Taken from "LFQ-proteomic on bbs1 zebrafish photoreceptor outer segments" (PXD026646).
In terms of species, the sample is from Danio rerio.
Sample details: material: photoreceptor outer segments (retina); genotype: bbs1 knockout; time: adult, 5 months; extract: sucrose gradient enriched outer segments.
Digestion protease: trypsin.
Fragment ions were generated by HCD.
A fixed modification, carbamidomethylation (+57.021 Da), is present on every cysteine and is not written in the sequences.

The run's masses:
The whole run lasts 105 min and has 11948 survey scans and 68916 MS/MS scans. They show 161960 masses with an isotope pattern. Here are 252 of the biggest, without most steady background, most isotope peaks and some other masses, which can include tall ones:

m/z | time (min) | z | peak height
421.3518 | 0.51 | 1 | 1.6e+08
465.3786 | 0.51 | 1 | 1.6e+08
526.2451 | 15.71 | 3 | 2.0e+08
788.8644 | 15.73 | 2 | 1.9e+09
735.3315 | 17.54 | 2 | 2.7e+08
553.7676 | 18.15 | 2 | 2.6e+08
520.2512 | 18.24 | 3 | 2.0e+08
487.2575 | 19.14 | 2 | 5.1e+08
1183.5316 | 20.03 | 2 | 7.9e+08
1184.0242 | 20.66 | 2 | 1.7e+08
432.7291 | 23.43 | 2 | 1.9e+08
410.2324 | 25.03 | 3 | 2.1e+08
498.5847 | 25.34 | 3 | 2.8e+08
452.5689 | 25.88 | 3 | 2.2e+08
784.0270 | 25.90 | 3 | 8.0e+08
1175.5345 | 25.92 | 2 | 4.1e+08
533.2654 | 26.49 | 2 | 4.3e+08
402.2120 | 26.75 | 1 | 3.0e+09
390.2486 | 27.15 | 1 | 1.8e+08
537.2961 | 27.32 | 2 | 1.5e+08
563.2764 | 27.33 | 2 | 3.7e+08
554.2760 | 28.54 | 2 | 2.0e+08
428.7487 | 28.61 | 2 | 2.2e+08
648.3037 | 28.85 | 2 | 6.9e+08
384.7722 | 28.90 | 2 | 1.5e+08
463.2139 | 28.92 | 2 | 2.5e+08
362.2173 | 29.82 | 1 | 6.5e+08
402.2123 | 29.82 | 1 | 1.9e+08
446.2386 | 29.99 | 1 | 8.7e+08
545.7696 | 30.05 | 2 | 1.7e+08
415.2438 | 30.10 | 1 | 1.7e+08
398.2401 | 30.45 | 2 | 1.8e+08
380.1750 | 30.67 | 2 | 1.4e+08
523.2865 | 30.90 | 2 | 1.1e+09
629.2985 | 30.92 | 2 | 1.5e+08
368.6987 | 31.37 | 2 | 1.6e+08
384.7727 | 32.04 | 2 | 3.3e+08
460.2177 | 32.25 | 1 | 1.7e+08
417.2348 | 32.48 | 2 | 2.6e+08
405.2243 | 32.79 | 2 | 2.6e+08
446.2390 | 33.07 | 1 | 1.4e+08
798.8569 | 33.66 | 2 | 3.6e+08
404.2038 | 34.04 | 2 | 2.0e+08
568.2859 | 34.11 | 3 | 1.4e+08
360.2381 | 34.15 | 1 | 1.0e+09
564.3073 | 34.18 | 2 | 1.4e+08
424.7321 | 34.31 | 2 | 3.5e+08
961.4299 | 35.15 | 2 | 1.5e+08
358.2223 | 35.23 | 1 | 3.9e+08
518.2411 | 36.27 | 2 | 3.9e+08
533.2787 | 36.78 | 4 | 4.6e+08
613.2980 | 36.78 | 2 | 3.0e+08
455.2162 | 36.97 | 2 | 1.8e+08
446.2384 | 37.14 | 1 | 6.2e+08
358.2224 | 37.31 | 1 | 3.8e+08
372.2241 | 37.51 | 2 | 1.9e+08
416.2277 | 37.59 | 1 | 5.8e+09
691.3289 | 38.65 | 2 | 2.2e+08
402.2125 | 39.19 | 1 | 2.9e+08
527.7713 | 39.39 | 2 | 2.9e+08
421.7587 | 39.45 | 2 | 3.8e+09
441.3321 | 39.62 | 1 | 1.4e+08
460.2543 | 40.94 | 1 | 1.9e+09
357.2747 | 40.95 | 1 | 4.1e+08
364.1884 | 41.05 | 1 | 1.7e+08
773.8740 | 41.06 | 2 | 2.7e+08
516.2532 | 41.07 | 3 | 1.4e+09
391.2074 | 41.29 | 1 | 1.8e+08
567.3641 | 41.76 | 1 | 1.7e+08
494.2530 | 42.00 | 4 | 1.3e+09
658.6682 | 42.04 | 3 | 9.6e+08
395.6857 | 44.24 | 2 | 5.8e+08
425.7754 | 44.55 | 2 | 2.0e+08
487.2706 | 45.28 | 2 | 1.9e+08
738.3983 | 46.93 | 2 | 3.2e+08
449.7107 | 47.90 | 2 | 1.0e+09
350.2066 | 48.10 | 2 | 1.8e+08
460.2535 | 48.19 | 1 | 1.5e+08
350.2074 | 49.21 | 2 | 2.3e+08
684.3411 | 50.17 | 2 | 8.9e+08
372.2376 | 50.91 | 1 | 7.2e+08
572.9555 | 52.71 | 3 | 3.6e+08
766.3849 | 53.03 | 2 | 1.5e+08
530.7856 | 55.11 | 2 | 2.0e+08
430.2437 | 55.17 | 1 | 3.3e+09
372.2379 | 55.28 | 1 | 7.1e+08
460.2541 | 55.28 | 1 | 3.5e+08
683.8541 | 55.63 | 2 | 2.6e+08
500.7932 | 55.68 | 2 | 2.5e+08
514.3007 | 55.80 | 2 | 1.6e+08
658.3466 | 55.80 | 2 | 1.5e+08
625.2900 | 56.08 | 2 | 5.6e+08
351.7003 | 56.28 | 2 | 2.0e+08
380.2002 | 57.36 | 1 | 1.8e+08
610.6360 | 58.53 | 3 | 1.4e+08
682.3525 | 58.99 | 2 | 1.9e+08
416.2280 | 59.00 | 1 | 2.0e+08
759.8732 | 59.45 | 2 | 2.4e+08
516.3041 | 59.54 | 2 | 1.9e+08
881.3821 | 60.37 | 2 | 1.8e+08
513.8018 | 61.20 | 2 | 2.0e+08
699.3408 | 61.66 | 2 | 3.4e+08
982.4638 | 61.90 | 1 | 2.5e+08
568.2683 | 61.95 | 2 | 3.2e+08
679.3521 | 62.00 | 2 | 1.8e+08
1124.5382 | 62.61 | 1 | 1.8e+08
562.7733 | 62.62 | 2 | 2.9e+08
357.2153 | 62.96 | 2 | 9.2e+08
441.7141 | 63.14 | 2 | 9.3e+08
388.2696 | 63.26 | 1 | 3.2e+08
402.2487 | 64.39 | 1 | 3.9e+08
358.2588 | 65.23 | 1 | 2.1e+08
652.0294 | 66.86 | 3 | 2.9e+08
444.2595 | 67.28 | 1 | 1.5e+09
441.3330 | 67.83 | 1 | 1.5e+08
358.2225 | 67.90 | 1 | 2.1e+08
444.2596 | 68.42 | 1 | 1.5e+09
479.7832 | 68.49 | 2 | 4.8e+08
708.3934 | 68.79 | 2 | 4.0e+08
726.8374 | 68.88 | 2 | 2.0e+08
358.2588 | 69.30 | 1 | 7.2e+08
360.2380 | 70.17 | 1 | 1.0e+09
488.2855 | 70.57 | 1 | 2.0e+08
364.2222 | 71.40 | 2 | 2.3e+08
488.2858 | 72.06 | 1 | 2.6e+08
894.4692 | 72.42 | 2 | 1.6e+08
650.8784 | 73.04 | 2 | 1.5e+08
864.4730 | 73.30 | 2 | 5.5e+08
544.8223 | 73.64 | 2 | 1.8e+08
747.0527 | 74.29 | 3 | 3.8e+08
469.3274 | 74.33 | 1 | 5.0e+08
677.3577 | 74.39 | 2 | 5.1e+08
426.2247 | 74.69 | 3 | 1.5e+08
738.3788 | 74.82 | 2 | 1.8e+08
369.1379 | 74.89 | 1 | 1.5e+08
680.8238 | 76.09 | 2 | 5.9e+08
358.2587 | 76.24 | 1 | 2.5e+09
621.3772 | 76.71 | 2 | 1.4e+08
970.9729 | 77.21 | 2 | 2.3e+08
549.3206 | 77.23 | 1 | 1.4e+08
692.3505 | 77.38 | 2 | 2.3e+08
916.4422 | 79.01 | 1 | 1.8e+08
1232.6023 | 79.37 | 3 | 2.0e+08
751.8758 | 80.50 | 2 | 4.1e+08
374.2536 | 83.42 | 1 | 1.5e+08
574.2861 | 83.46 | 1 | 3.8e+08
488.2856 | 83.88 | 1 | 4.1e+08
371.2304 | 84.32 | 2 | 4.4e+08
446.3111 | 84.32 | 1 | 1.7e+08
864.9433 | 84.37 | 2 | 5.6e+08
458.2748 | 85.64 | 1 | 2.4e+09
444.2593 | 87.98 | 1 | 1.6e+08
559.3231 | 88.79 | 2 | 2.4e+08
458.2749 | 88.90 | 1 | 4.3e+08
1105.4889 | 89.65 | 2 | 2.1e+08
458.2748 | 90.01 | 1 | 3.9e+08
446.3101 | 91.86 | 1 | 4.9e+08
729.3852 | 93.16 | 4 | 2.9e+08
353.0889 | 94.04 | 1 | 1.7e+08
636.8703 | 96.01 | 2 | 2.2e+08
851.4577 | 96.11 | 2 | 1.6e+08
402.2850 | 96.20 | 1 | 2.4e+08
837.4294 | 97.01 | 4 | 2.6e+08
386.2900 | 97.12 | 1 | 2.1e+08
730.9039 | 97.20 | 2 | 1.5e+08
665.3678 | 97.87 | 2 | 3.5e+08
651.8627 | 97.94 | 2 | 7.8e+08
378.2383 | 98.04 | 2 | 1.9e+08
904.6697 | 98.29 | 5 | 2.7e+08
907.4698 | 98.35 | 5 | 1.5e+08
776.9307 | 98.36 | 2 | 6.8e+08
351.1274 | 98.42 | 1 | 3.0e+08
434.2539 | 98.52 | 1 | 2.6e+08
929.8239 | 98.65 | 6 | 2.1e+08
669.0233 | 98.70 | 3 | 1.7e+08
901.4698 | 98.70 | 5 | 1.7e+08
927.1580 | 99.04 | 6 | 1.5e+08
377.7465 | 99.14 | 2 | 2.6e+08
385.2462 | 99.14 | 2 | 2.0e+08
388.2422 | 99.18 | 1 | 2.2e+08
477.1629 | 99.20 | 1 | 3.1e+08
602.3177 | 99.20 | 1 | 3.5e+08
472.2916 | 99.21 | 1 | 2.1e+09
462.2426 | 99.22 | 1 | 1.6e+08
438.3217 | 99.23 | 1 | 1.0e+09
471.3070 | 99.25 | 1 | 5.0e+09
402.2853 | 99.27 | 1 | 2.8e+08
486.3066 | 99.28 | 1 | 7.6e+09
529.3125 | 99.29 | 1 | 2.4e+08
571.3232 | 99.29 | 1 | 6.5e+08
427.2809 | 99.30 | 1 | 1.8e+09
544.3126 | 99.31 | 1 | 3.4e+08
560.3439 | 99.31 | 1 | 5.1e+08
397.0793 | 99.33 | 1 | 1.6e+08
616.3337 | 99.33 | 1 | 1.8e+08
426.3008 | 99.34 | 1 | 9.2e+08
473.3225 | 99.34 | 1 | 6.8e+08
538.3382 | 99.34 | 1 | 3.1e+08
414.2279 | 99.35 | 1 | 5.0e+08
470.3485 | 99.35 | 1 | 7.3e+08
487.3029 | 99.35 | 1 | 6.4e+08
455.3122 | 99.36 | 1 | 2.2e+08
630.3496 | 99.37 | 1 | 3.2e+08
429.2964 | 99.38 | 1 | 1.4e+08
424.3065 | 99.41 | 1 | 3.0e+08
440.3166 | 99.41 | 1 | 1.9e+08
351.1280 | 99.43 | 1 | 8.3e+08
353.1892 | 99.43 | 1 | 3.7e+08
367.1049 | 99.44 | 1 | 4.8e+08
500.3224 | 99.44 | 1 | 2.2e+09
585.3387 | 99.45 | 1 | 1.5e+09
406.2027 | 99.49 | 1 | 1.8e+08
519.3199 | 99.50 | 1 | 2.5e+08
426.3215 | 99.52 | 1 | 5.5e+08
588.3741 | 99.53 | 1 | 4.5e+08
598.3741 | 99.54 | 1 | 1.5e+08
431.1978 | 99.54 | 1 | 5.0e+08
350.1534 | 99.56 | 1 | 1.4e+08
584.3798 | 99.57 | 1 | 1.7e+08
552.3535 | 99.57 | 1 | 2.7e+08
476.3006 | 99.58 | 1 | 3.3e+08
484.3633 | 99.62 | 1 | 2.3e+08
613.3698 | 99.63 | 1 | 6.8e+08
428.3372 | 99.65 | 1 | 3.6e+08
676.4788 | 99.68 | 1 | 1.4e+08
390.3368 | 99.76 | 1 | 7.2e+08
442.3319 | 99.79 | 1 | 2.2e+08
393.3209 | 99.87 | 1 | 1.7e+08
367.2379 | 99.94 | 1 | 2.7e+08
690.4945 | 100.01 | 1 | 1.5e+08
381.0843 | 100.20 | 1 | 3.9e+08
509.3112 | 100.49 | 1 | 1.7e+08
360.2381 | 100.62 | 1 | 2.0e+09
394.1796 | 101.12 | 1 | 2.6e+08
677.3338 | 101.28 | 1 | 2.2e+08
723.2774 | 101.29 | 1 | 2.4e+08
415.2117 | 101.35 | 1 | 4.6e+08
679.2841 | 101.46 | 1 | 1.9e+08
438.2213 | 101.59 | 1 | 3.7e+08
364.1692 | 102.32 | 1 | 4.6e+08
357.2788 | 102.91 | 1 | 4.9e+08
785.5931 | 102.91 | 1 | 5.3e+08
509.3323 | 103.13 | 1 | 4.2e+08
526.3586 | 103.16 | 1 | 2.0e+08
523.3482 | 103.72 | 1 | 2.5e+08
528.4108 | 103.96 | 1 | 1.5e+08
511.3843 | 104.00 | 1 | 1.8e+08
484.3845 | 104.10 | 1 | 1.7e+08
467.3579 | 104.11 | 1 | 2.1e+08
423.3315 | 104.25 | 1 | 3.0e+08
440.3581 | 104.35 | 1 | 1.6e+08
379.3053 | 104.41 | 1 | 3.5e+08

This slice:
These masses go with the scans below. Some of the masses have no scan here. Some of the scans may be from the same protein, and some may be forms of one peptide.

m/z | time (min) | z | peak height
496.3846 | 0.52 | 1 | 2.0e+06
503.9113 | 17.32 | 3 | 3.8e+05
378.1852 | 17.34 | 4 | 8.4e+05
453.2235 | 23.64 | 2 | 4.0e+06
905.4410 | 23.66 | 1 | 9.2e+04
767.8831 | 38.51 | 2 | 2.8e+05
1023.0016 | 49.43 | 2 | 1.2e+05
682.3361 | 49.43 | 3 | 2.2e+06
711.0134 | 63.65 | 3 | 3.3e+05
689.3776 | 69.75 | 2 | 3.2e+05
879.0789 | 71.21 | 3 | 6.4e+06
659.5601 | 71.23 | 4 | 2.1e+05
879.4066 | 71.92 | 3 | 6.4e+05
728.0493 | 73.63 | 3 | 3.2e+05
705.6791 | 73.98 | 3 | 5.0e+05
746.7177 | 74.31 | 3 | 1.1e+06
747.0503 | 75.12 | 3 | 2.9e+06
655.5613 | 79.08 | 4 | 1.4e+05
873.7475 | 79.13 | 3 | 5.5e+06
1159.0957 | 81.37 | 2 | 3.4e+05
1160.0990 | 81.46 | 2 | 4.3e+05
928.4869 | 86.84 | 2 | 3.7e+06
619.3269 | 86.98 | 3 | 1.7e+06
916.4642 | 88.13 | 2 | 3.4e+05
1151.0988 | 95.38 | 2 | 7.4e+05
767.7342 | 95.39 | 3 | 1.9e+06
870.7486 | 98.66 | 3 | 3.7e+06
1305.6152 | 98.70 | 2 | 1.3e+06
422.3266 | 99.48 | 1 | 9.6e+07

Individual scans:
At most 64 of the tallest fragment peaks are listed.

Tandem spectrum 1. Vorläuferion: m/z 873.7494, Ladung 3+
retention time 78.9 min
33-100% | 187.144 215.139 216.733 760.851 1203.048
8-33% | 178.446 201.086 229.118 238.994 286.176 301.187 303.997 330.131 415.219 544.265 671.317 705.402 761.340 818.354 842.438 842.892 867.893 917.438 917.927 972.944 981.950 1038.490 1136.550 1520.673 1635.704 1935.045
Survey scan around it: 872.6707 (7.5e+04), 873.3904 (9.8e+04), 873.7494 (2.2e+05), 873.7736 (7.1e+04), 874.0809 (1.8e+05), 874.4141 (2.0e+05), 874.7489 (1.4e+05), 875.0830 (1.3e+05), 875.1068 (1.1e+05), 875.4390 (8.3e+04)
Marked peaks: 187.144 a2 | 201.086 int AE | 215.139 b2 | 229.118 int EV | 286.176 b3 | 301.187 y3 | 330.131 int AEE | 415.219 b4 | 544.265 b5 | 705.402 y6 | 760.851 y14++ | 818.354 y15++ | 867.893 y16++ | 917.438 y17++ | 972.944 y18-H2O++ | 981.950 y18++ | 1038.490 y19++ | 1136.550 y10 | 1203.048 y22++ | 1520.673 y14 | 1635.704 y15
Leading candidate: TLAEEIEVVDGPDDNGEMFTRPGK
P(correct): 99%
Protein: Cytochrome c1, heme protein, mitochondrial (cyc1, Q3B7R0)

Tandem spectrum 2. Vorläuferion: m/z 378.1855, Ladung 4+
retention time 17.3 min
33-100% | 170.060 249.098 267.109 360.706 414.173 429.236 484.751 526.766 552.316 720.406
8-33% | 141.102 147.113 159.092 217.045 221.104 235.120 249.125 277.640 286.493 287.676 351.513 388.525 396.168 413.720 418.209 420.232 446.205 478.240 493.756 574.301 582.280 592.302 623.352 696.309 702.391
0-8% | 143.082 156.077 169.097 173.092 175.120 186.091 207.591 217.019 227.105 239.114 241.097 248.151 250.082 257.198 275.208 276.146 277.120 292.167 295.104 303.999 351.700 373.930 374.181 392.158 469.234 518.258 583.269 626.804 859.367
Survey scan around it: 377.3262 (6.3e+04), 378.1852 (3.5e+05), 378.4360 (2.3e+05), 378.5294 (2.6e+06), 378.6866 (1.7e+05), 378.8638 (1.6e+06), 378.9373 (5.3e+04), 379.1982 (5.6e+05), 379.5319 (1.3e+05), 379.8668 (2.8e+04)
Marked peaks: 159.092 imm(W) | 175.120 y1 | 276.146 y6+++ | 287.676 y4++ | 351.513 y8+++ | 373.930 parent-NH3++++ | 374.181 parent-NH3++++ isotope | 413.720 y6++ | 418.209 y10+++ | 469.234 y7-H2O++ | 478.240 y7++ | 518.258 y8-NH3++ | 526.766 y8++ | 582.280 y9-H2O++ | 626.804 y10++
Leading candidate: WAAEPEHDDRKR
P(correct): 99%
Protein: Cytochrome c1, heme protein, mitochondrial (cyc1, Q3B7R0)
Likely interfering peptide: FEHPAGGYKK, charge 3, m/z 378.53; its peaks: 147.113 y1 | 275.208 y2 | 277.120 b2 | 552.316 y5 | 623.352 y6 | 696.309 b7 | 720.406 y7

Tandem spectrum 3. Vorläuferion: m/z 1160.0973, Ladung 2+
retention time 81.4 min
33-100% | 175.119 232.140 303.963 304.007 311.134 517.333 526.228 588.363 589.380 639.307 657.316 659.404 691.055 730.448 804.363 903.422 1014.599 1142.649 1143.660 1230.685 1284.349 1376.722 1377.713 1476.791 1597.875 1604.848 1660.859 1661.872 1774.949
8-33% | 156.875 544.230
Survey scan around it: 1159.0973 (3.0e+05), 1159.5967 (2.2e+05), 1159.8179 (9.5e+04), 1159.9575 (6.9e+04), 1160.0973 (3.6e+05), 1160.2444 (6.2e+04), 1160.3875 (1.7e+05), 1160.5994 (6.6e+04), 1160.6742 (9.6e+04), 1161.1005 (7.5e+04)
Marked peaks: 311.134 b3-H2O | 517.333 y5 | 526.228 b5-H2O | 544.230 b5 | 588.363 y6 | 639.307 b6-H2O | 657.316 b6 | 659.404 y7 | 730.448 y8 | 1014.599 y11 | 1142.649 y13 | 1143.660 y13 isotope | 1376.722 y15 | 1377.713 y15 isotope | 1660.859 y19 | 1661.872 y19 isotope
Leading candidate: EQASQLGGAVM[Oxidation]SGAGNIAAATGLVK selected as M+2
P(correct): 90%
Protein: Beta-synuclein (sncb, Q7SX92)

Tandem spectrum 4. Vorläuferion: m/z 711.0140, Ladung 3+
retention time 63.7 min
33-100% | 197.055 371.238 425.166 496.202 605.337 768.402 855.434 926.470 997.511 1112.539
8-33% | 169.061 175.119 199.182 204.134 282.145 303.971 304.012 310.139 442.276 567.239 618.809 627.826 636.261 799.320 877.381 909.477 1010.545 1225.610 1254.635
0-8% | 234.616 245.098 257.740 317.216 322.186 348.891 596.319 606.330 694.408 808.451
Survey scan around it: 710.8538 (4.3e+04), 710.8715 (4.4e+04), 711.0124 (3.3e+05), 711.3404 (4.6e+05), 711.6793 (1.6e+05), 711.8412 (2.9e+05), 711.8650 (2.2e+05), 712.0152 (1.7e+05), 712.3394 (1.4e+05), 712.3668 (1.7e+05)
Marked peaks: 204.134 y2 | 317.216 y3 | 618.809 y11-H2O++ | 627.826 y11++ | 694.408 y6 | 808.451 y7 | 877.381 b8 | 926.470 y16-H2O++ | 1010.545 y9 | 1254.635 y11
Leading candidate: M[Oxidation]GGTYHTLPM[Oxidation]TTNYLTIGK
P(correct): 90%
Protein: NADH-ubiquinone oxidoreductase chain 5 (mt-nd5, Q9MIY0)

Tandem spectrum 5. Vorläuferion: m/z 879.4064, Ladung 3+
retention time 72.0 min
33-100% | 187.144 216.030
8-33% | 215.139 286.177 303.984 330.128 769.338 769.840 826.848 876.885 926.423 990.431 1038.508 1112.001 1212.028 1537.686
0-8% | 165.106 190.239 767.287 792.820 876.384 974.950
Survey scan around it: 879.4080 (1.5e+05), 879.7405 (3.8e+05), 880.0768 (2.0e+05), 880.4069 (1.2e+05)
Compared with scan 1, this peptide measures about 16.97 Da heavier. Shared peaks include that scan's b2 and b3. Shifted by that mass, divided by the ion's charge: scan 1's y14++ to 769.338, y15++ to 826.848, y16++ to 876.384, y18++ to 990.431.
Marked peaks: 187.144 a2 | 215.139 b2 | 286.177 b3 | 330.128 int AEE | 769.338 y14++ | 769.840 y14++ isotope | 826.848 y15++ | 876.384 y16++ | 876.885 y16++ isotope | 990.431 y18++ | 1038.508 y9 | 1537.686 y14
Leading candidate: TLAEEIEVVDGPDDN[Deamidated]GEM[Oxidation]FTRPGK
P(correct): 85%
Protein: Cytochrome c1, heme protein, mitochondrial (cyc1, Q3B7R0)

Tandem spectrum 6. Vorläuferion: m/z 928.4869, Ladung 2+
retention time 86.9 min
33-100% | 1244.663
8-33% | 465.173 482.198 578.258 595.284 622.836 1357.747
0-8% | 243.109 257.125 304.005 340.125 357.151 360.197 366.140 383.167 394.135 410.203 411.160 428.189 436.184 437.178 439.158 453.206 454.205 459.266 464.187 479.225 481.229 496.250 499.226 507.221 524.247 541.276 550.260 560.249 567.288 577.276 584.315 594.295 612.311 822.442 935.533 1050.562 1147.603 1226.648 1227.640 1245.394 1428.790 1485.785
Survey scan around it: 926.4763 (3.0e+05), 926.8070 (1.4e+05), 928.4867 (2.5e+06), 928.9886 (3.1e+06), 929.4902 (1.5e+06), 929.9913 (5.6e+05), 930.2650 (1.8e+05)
Marked peaks: 243.109 int NGA | 257.125 b3 | 357.151 int ANNG | 360.197 y3 | 411.160 b5-NH3 | 428.189 b5 | 459.266 y4 | 482.198 b6-NH3 | 499.226 b6 | 584.315 a7 | 594.295 b7-H2O | 595.284 b7-NH3 | 612.311 b7 | 622.836 y11++ | 822.442 y7 | 935.533 y8 | 1050.562 y9 | 1147.603 y10 | 1226.648 y11-H2O | 1227.640 y11-NH3 | 1244.663 y11 | 1357.747 y12 | 1428.790 y13 | 1485.785 y14
Leading candidate: AANNGALPPDLSYIVNAR
P(correct): 99%
Protein: Cytochrome c1, heme protein, mitochondrial (cyc1, Q3B7R0)

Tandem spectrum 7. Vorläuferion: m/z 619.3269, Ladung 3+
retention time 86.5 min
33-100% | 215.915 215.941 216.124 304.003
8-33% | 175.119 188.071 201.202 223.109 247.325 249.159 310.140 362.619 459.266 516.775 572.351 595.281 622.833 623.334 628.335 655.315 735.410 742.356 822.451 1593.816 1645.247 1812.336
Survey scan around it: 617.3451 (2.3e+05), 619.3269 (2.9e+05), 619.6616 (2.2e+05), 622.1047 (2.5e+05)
The same neutral mass as scan 6, at another charge and at about the same time. Recurring here: that scan's y4, y7 and y11++.
Marked peaks: 175.119 y1 | 310.140 int PPD | 459.266 y4 | 516.775 y9-H2O++ | 572.351 y5 | 595.281 b7-NH3 | 622.833 y11++ | 623.334 y11++ isotope | 735.410 y6 | 822.451 y7
Leading candidate: AANNGALPPDLSYIVNAR
P(correct): 90%
Protein: Cytochrome c1, heme protein, mitochondrial (cyc1, Q3B7R0)

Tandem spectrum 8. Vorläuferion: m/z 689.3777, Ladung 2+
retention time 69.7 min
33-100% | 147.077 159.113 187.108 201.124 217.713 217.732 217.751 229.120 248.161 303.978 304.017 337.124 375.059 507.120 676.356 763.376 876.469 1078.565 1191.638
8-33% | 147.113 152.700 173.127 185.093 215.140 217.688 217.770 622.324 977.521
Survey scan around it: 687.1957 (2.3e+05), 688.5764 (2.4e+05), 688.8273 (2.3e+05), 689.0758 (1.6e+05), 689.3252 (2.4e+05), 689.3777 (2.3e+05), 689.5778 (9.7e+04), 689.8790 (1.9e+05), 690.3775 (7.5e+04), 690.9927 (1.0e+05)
Marked peaks: 147.113 y1 | 159.113 a2 | 187.108 b2 | 248.161 y2 | 676.356 y6 | 876.469 y8 | 977.521 y9 | 1078.565 y10 | 1191.638 y11
Leading candidate: SVLTTLSGEELTK
P(correct): 99%
Protein: Protein FAM114A2 (fam114a2, A0AC58IBG8)

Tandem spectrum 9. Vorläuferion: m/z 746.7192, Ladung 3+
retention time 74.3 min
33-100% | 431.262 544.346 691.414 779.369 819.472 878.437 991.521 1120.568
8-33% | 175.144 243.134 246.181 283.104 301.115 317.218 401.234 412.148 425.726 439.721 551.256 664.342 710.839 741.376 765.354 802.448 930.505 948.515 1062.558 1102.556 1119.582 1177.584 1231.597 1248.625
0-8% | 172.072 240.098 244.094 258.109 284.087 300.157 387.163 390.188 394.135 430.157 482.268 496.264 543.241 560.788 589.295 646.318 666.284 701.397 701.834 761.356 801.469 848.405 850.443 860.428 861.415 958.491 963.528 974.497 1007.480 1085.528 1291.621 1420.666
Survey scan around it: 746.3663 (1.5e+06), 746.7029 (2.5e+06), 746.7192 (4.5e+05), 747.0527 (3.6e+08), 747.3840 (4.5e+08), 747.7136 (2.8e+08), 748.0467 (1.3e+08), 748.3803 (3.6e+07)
Marked peaks: nothing assigned
Leading candidate: unidentified

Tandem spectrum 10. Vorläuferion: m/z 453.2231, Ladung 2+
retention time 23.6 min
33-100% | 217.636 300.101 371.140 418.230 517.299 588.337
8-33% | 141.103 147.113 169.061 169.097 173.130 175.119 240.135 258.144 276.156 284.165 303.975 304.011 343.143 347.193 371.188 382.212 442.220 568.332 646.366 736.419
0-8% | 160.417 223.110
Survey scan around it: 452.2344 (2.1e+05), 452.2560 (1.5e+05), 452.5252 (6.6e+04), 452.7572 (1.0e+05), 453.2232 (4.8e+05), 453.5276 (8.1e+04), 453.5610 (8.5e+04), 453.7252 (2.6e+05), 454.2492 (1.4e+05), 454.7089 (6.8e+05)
Marked peaks: 147.113 y1 | 169.061 b2-H2O | 258.144 y2-H2O | 276.156 y2 | 300.101 b3-H2O | 347.193 y3 | 371.140 b4-H2O | 418.230 y4 | 517.299 y5 | 588.337 y6
Leading candidate: EGMAVAAEK
P(correct): 99%
Protein: Beta-synuclein (sncb, Q7SX92)

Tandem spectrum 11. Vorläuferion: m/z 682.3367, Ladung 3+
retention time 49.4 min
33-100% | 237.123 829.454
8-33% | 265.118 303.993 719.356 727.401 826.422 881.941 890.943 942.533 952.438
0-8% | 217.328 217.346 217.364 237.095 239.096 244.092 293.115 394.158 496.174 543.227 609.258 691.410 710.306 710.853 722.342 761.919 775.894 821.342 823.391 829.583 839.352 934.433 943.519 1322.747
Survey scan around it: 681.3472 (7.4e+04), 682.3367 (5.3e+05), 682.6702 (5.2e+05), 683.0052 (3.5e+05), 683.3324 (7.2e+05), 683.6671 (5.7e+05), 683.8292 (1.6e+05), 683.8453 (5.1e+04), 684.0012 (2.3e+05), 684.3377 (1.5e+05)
Marked peaks: 237.123 a2 | 244.092 int EN | 265.118 b2 | 293.115 int YE | 394.158 b3 | 496.174 int DENH | 543.227 b9-H2O++ | 710.853 y12-NH3++ | 719.356 y12++ | 775.894 y13++ | 826.422 y14++ | 829.454 y7 | 881.941 y15-H2O++ | 890.943 y15++ | 942.533 y8
Leading candidate: TYETIDENHIPTNTIQR
P(correct): 90%
Protein: NADH-ubiquinone oxidoreductase chain 5 (mt-nd5, Q9MIY0)

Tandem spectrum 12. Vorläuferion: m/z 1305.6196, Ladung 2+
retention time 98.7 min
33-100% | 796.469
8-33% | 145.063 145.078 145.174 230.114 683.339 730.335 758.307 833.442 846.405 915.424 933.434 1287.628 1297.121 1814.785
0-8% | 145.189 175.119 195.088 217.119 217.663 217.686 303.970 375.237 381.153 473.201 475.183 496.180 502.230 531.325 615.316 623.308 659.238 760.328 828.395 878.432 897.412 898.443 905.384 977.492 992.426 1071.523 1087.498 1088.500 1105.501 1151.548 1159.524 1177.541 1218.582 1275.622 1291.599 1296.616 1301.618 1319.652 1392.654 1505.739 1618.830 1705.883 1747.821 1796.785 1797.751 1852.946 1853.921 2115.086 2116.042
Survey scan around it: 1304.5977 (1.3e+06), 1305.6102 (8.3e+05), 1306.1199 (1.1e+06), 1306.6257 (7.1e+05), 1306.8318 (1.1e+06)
Marked peaks: 175.119 y1 | 195.088 b2 | 375.237 y3 | 381.153 b4 | 496.180 b5 | 531.325 y5 | 659.238 b6 | 758.307 b7 | 796.469 y8 | 905.384 b8 | 992.426 b9 | 1071.523 y10 | 1087.498 b10-H2O | 1088.500 b10-H2O isotope | 1105.501 b10 | 1218.582 b11 | 1291.599 y12 | 1296.616 parent-H2O++ | 1297.121 parent-NH3++ | 1301.618 b12-H2O | 1319.652 b12 | 1392.654 y13 | 1505.739 y14 | 1618.830 y15 | 1705.883 y16 | 1796.785 b16-H2O | 1814.785 b16 | 1852.946 y17 | 2115.086 y19
Leading candidate: HGGEDYVFSLLTGYCDPPAGVSLR
P(correct): 99%
Protein: Cytochrome c1, heme protein, mitochondrial (cyc1, Q3B7R0)

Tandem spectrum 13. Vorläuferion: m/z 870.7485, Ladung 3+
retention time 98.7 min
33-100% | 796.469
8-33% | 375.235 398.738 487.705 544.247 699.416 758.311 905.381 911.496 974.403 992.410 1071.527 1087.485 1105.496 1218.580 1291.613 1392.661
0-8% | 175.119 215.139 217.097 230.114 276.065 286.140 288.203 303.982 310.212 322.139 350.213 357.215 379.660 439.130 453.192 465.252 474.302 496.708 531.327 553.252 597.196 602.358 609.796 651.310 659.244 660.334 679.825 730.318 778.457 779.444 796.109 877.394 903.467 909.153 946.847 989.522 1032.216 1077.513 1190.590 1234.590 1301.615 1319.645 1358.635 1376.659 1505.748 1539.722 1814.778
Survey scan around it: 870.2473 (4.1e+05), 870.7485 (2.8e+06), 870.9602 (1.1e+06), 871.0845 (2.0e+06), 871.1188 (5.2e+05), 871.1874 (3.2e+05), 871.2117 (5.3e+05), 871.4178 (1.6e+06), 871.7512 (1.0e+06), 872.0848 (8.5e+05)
Same neutral mass as scan 12, at another charge and at about the same time. The peaks in common include that scan's y1, y3, y5, y8, y10, y12, y13 and y14.
Marked peaks: 175.119 y1 | 215.139 int LT | 276.065 int CD | 288.203 y2 | 322.139 int TGY | 350.213 y7++ | 357.215 int GVSL | 375.235 y3 | 379.660 b7++ | 398.738 y8++ | 439.130 int YCD | 453.192 b8++ | 474.302 y4 | 487.705 b9-H2O++ | 496.708 b9++ | 531.327 y5 | 544.247 b10-H2O++ | 553.252 b10++ | 602.358 y6 | 609.796 b11++ | 651.310 b12-H2O++ | 659.244 b6 | 679.825 b13-H2O++ | 699.416 y7 | 730.318 a7 | 758.311 b7 | 778.457 y8-H2O | 779.444 y8-NH3 | 796.469 y8 | 905.381 b8 | 911.496 y9 | 974.403 b9-H2O | 992.410 b9 | 1071.527 y10 | 1087.485 b10-H2O | 1105.496 b10 | 1190.590 a11 | 1218.580 b11 | 1234.590 y11 | 1291.613 y12 | 1301.615 b12-H2O | 1358.635 b13-H2O | 1376.659 b13 | 1392.661 y13 | 1505.748 y14 | 1539.722 b14 | 1814.778 b16
Leading candidate: HGGEDYVFSLLTGYCDPPAGVSLR
P(correct): 99%
Protein: Cytochrome c1, heme protein, mitochondrial (cyc1, Q3B7R0)

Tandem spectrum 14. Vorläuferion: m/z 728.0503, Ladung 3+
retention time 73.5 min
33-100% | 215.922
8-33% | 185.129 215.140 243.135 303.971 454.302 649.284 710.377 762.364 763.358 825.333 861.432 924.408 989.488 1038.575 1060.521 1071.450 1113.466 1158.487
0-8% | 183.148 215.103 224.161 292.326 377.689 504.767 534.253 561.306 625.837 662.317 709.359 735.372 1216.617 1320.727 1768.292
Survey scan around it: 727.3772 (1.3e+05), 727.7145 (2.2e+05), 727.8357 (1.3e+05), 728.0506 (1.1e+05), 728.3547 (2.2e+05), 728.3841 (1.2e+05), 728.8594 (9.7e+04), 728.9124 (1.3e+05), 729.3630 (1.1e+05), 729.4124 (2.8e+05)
Marked peaks: 183.148 a2 | 534.253 y5 | 561.306 b11++ | 649.284 y6 | 762.364 y7 | 861.432 y8 | 989.488 y10 | 1060.521 y11 | 1216.617 y13 | 1320.727 b14
Leading candidate: LPAFATHQVGVAGAVLDESNGK selected as M+1
P(correct): 90%
Protein: Nucleoside diphosphate-linked moiety X motif 6 (nudt6, A3KNL9)

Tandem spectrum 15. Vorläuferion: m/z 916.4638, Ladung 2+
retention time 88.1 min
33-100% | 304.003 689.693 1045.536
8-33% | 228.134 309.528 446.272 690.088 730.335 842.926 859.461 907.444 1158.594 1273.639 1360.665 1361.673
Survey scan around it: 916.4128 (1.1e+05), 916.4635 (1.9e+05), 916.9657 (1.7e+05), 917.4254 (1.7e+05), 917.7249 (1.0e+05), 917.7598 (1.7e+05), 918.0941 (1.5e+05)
Marked peaks: 228.134 int NI | 446.272 y4 | 842.926 y17++ | 859.461 y8 | 1045.536 y10 | 1273.639 y12 | 1360.665 y13 | 1361.673 y13 isotope
Leading candidate: FPGGLSDLGENIADTAVR
P(correct): 90%
Protein: Nucleoside diphosphate-linked moiety X motif 6 (nudt6, A3KNL9)

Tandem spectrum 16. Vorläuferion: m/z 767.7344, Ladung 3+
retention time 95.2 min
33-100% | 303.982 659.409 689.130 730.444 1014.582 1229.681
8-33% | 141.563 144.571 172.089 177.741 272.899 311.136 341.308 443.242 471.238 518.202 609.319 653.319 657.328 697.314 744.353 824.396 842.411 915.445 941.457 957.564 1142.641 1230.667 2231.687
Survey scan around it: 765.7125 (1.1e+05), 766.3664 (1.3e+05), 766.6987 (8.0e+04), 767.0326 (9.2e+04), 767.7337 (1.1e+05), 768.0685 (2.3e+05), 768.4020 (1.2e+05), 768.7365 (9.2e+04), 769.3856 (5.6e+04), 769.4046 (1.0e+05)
Marked peaks: 311.136 b3-H2O | 657.328 b6 | 659.409 y7 | 697.314 b7-NH3 | 730.444 y8 | 824.396 b9-H2O | 842.411 b9 | 941.457 b10 | 957.564 y10 | 1014.582 y11 | 1142.641 y13 | 1229.681 y14
Leading candidate: EQASQLGGAVMSGAGNIAAATGLVK
P(correct): 90%
Protein: Beta-synuclein (sncb, Q7SX92)

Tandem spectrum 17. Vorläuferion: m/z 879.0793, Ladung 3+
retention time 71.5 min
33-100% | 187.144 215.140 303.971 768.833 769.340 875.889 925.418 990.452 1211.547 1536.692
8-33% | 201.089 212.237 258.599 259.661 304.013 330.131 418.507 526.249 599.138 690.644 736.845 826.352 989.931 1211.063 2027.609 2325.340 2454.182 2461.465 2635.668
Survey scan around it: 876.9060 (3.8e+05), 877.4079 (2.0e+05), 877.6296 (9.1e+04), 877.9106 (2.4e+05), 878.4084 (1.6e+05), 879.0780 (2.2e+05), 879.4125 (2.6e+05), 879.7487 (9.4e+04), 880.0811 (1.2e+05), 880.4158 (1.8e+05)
Relative to scan 5, the neutral mass is about 0.98 Da lighter. The peaks in common include scan 5's b2. Shifted by that mass, divided by the ion's charge: that scan's y14 to 1536.692, y14++ to 768.833, y15++ to 826.352, y16++ to 875.889, y18++ to 989.931.
Marked peaks: 187.144 a2 | 215.140 b2 | 330.131 int AEE | 526.249 b5-H2O | 736.845 y14-CH4SO++ | 768.833 y14++ | 769.340 y14++ isotope | 826.352 y15++ | 875.889 y16++ | 925.418 y17++ | 989.931 y18++ | 1211.063 y22++ | 1536.692 y14
Leading candidate: TLAEEIEVVDGPDDNGEM[Oxidation]FTRPGK
P(correct): 90%
Protein: Cytochrome c1, heme protein, mitochondrial (cyc1, Q3B7R0)

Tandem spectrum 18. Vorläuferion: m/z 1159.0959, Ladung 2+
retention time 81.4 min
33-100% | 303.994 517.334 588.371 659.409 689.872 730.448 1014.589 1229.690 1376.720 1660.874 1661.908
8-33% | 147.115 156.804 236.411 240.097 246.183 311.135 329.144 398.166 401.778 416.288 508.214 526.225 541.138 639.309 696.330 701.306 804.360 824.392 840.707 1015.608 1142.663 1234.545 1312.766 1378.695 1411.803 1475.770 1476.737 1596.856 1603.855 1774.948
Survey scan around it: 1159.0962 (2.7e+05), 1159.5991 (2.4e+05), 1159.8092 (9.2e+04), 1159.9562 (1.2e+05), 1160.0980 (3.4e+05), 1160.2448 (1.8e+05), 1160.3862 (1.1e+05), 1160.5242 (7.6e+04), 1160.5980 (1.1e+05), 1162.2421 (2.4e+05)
Compared with scan 16, the neutral mass is about 16.00 Da heavier. The peaks in common include scan 16's y7, y8, y11, y13 and y14.
Marked peaks: 147.115 y1 | 240.097 b2-H2O | 246.183 y2 | 311.135 b3-H2O | 329.144 b3 | 398.166 b4-H2O | 416.288 y4 | 517.334 y5 | 526.225 b5-H2O | 588.371 y6 | 639.309 b6-H2O | 659.409 y7 | 696.330 b7-H2O | 730.448 y8 | 824.392 b9-H2O | 1014.589 y11 | 1142.663 y13 | 1229.690 y14 | 1376.720 y15 | 1411.803 y16-CH4SO | 1475.770 y16 | 1603.855 y18 | 1660.874 y19
Leading candidate: EQASQLGGAVM[Oxidation]SGAGNIAAATGLVK
P(correct): 99%
Protein: Beta-synuclein (sncb, Q7SX92)

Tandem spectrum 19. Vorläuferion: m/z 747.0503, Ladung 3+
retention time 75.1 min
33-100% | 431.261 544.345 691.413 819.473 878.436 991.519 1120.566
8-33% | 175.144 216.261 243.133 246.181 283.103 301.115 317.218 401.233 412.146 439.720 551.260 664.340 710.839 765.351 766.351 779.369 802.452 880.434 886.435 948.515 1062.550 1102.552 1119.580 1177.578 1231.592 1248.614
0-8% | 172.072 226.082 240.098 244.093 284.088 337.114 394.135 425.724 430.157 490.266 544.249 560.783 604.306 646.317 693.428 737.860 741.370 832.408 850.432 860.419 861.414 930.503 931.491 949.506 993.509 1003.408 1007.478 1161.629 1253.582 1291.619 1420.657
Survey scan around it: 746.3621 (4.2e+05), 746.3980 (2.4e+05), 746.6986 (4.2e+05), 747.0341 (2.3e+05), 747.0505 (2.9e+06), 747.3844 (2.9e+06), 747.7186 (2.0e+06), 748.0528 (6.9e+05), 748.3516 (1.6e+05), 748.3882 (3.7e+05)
Marked peaks: 802.452 y6 | 850.432 a8 | 860.419 b8-H2O | 861.414 b8-NH3 | 878.436 b8 | 930.503 y7 | 991.519 b9 | 1291.619 b12-NH3
Leading candidate: VAEQISSYLTSEQQDWILK selected as M+1
P(correct): 35%
Protein: Mcl-1a (mcl1a, Q9I9N3), if the peptide is right

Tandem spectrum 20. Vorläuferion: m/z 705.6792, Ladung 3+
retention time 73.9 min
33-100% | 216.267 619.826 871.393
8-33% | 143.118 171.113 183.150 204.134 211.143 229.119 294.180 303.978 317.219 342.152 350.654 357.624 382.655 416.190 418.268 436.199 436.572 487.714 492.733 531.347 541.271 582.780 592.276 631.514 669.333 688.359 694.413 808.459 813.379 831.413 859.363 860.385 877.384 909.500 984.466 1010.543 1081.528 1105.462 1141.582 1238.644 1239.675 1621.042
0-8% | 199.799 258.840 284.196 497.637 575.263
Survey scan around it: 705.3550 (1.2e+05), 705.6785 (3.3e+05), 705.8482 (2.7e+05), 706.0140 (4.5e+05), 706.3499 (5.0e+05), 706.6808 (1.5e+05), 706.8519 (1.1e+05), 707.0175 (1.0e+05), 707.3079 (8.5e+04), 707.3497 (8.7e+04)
Relative to scan 4, this peptide measures about 16.00 Da lighter. Shared peaks include that scan's b8, y2, y3, y6, y7 and y9. Moved by the same mass, divided by the ion's charge: scan 4's y11 to 1238.644, y11++ to 619.826.
Marked peaks: 204.134 y2 | 317.219 y3 | 382.655 b7++ | 418.268 y4 | 487.714 b9++ | 531.347 y5 | 619.826 y11++ | 694.413 y6 | 808.459 y7 | 859.363 b8-H2O | 877.384 b8 | 909.500 y8 | 1010.543 y9 | 1105.462 b10 | 1141.582 y10 | 1238.644 y11
Leading candidate: M[Oxidation]GGTYHTLPMTTNYLTIGK
P(correct): 99%
Protein: NADH-ubiquinone oxidoreductase chain 5 (mt-nd5, Q9MIY0)

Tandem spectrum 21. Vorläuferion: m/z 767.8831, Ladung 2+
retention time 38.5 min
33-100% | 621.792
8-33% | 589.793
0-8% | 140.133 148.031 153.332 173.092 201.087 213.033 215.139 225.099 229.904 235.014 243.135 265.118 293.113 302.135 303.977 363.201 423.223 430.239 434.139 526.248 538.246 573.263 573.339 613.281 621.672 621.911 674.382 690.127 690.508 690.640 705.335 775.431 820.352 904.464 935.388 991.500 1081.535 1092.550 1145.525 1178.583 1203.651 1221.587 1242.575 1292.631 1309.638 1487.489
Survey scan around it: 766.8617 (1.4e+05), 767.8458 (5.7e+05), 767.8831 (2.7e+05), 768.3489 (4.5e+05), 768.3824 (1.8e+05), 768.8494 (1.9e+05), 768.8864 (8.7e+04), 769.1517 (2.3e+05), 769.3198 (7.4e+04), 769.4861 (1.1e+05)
Marked peaks: 215.139 a2 | 243.135 b2 | 363.201 y3 | 526.248 b5-H2O | 573.339 y5 | 613.281 b6-H2O | 674.382 y6 | 775.431 y7 | 904.464 y8 | 991.500 y9 | 1092.550 y10 | 1221.587 y11 | 1292.631 y12
Leading candidate: ELAETSETTPITSR
P(correct): 99%
Protein: Nucleoside diphosphate-linked moiety X motif 6 (nudt6, A3KNL9)

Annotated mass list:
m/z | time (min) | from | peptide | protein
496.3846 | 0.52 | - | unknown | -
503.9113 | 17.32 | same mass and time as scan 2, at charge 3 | WAAEPEHDDRKR | cyc1
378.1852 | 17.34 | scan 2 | WAAEPEHDDRKR | cyc1
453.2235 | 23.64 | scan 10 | EGMAVAAEK | sncb
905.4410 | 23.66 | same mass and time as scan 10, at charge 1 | EGMAVAAEK | sncb
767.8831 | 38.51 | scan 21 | ELAETSETTPITSR | nudt6
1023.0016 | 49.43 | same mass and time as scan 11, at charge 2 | TYETIDENHIPTNTIQR | mt-nd5
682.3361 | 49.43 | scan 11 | TYETIDENHIPTNTIQR | mt-nd5
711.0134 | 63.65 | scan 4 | M[Oxidation]GGTYHTLPM[Oxidation]TTNYLTIGK | mt-nd5
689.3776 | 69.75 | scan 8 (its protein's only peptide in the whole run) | SVLTTLSGEELTK | fam114a2 (rests on one peptide)
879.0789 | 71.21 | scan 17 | TLAEEIEVVDGPDDNGEM[Oxidation]FTRPGK | cyc1
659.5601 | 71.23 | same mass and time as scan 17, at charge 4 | TLAEEIEVVDGPDDNGEM[Oxidation]FTRPGK | cyc1
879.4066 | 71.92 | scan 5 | TLAEEIEVVDGPDDN[Deamidated]GEM[Oxidation]FTRPGK | cyc1
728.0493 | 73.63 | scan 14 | LPAFATHQVGVAGAVLDESNGK selected as M+1 | nudt6
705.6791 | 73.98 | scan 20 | M[Oxidation]GGTYHTLPMTTNYLTIGK | mt-nd5
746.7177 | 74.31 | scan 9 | unknown | -
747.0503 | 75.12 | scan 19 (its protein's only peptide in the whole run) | VAEQISSYLTSEQQDWILK selected as M+1 (only a guess) | mcl1a, if the peptide is right (rests on one peptide)
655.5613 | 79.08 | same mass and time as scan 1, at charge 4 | TLAEEIEVVDGPDDNGEMFTRPGK | cyc1
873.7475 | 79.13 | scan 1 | TLAEEIEVVDGPDDNGEMFTRPGK | cyc1
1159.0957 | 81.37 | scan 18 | EQASQLGGAVM[Oxidation]SGAGNIAAATGLVK | sncb
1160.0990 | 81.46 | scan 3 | EQASQLGGAVM[Oxidation]SGAGNIAAATGLVK selected as M+2 | sncb
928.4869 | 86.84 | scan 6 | AANNGALPPDLSYIVNAR | cyc1
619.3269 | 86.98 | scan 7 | AANNGALPPDLSYIVNAR | cyc1
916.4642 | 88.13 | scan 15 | FPGGLSDLGENIADTAVR | nudt6
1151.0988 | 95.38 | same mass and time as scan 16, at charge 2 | EQASQLGGAVMSGAGNIAAATGLVK | sncb
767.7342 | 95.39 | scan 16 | EQASQLGGAVMSGAGNIAAATGLVK | sncb
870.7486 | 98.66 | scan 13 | HGGEDYVFSLLTGYCDPPAGVSLR | cyc1
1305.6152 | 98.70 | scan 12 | HGGEDYVFSLLTGYCDPPAGVSLR | cyc1
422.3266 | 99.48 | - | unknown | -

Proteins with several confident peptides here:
- Scans 1, 2, 5, 6, 7, 12, 13 and 17: 4 peptides of Cytochrome c1, heme protein, mitochondrial (cyc1, Q3B7R0). These scans cover residues 129-152, 169-210 and 258-269 of its 307 residues.
- Scans 3, 10, 16 and 18: 2 peptides of Beta-synuclein (sncb, Q7SX92). These scans cover residues 13-21 and 57-81 of its 127 residues.
- Scans 4, 11 and 20: 2 peptides of NADH-ubiquinone oxidoreductase chain 5 (mt-nd5, Q9MIY0). These scans cover residues 360-378 and 440-456 of its 606 residues.
- Scans 14, 15 and 21: 3 peptides of Nucleoside diphosphate-linked moiety X motif 6 (nudt6, A3KNL9). These scans cover residues 150-171, 187-204 and 267-280 of its 331 residues.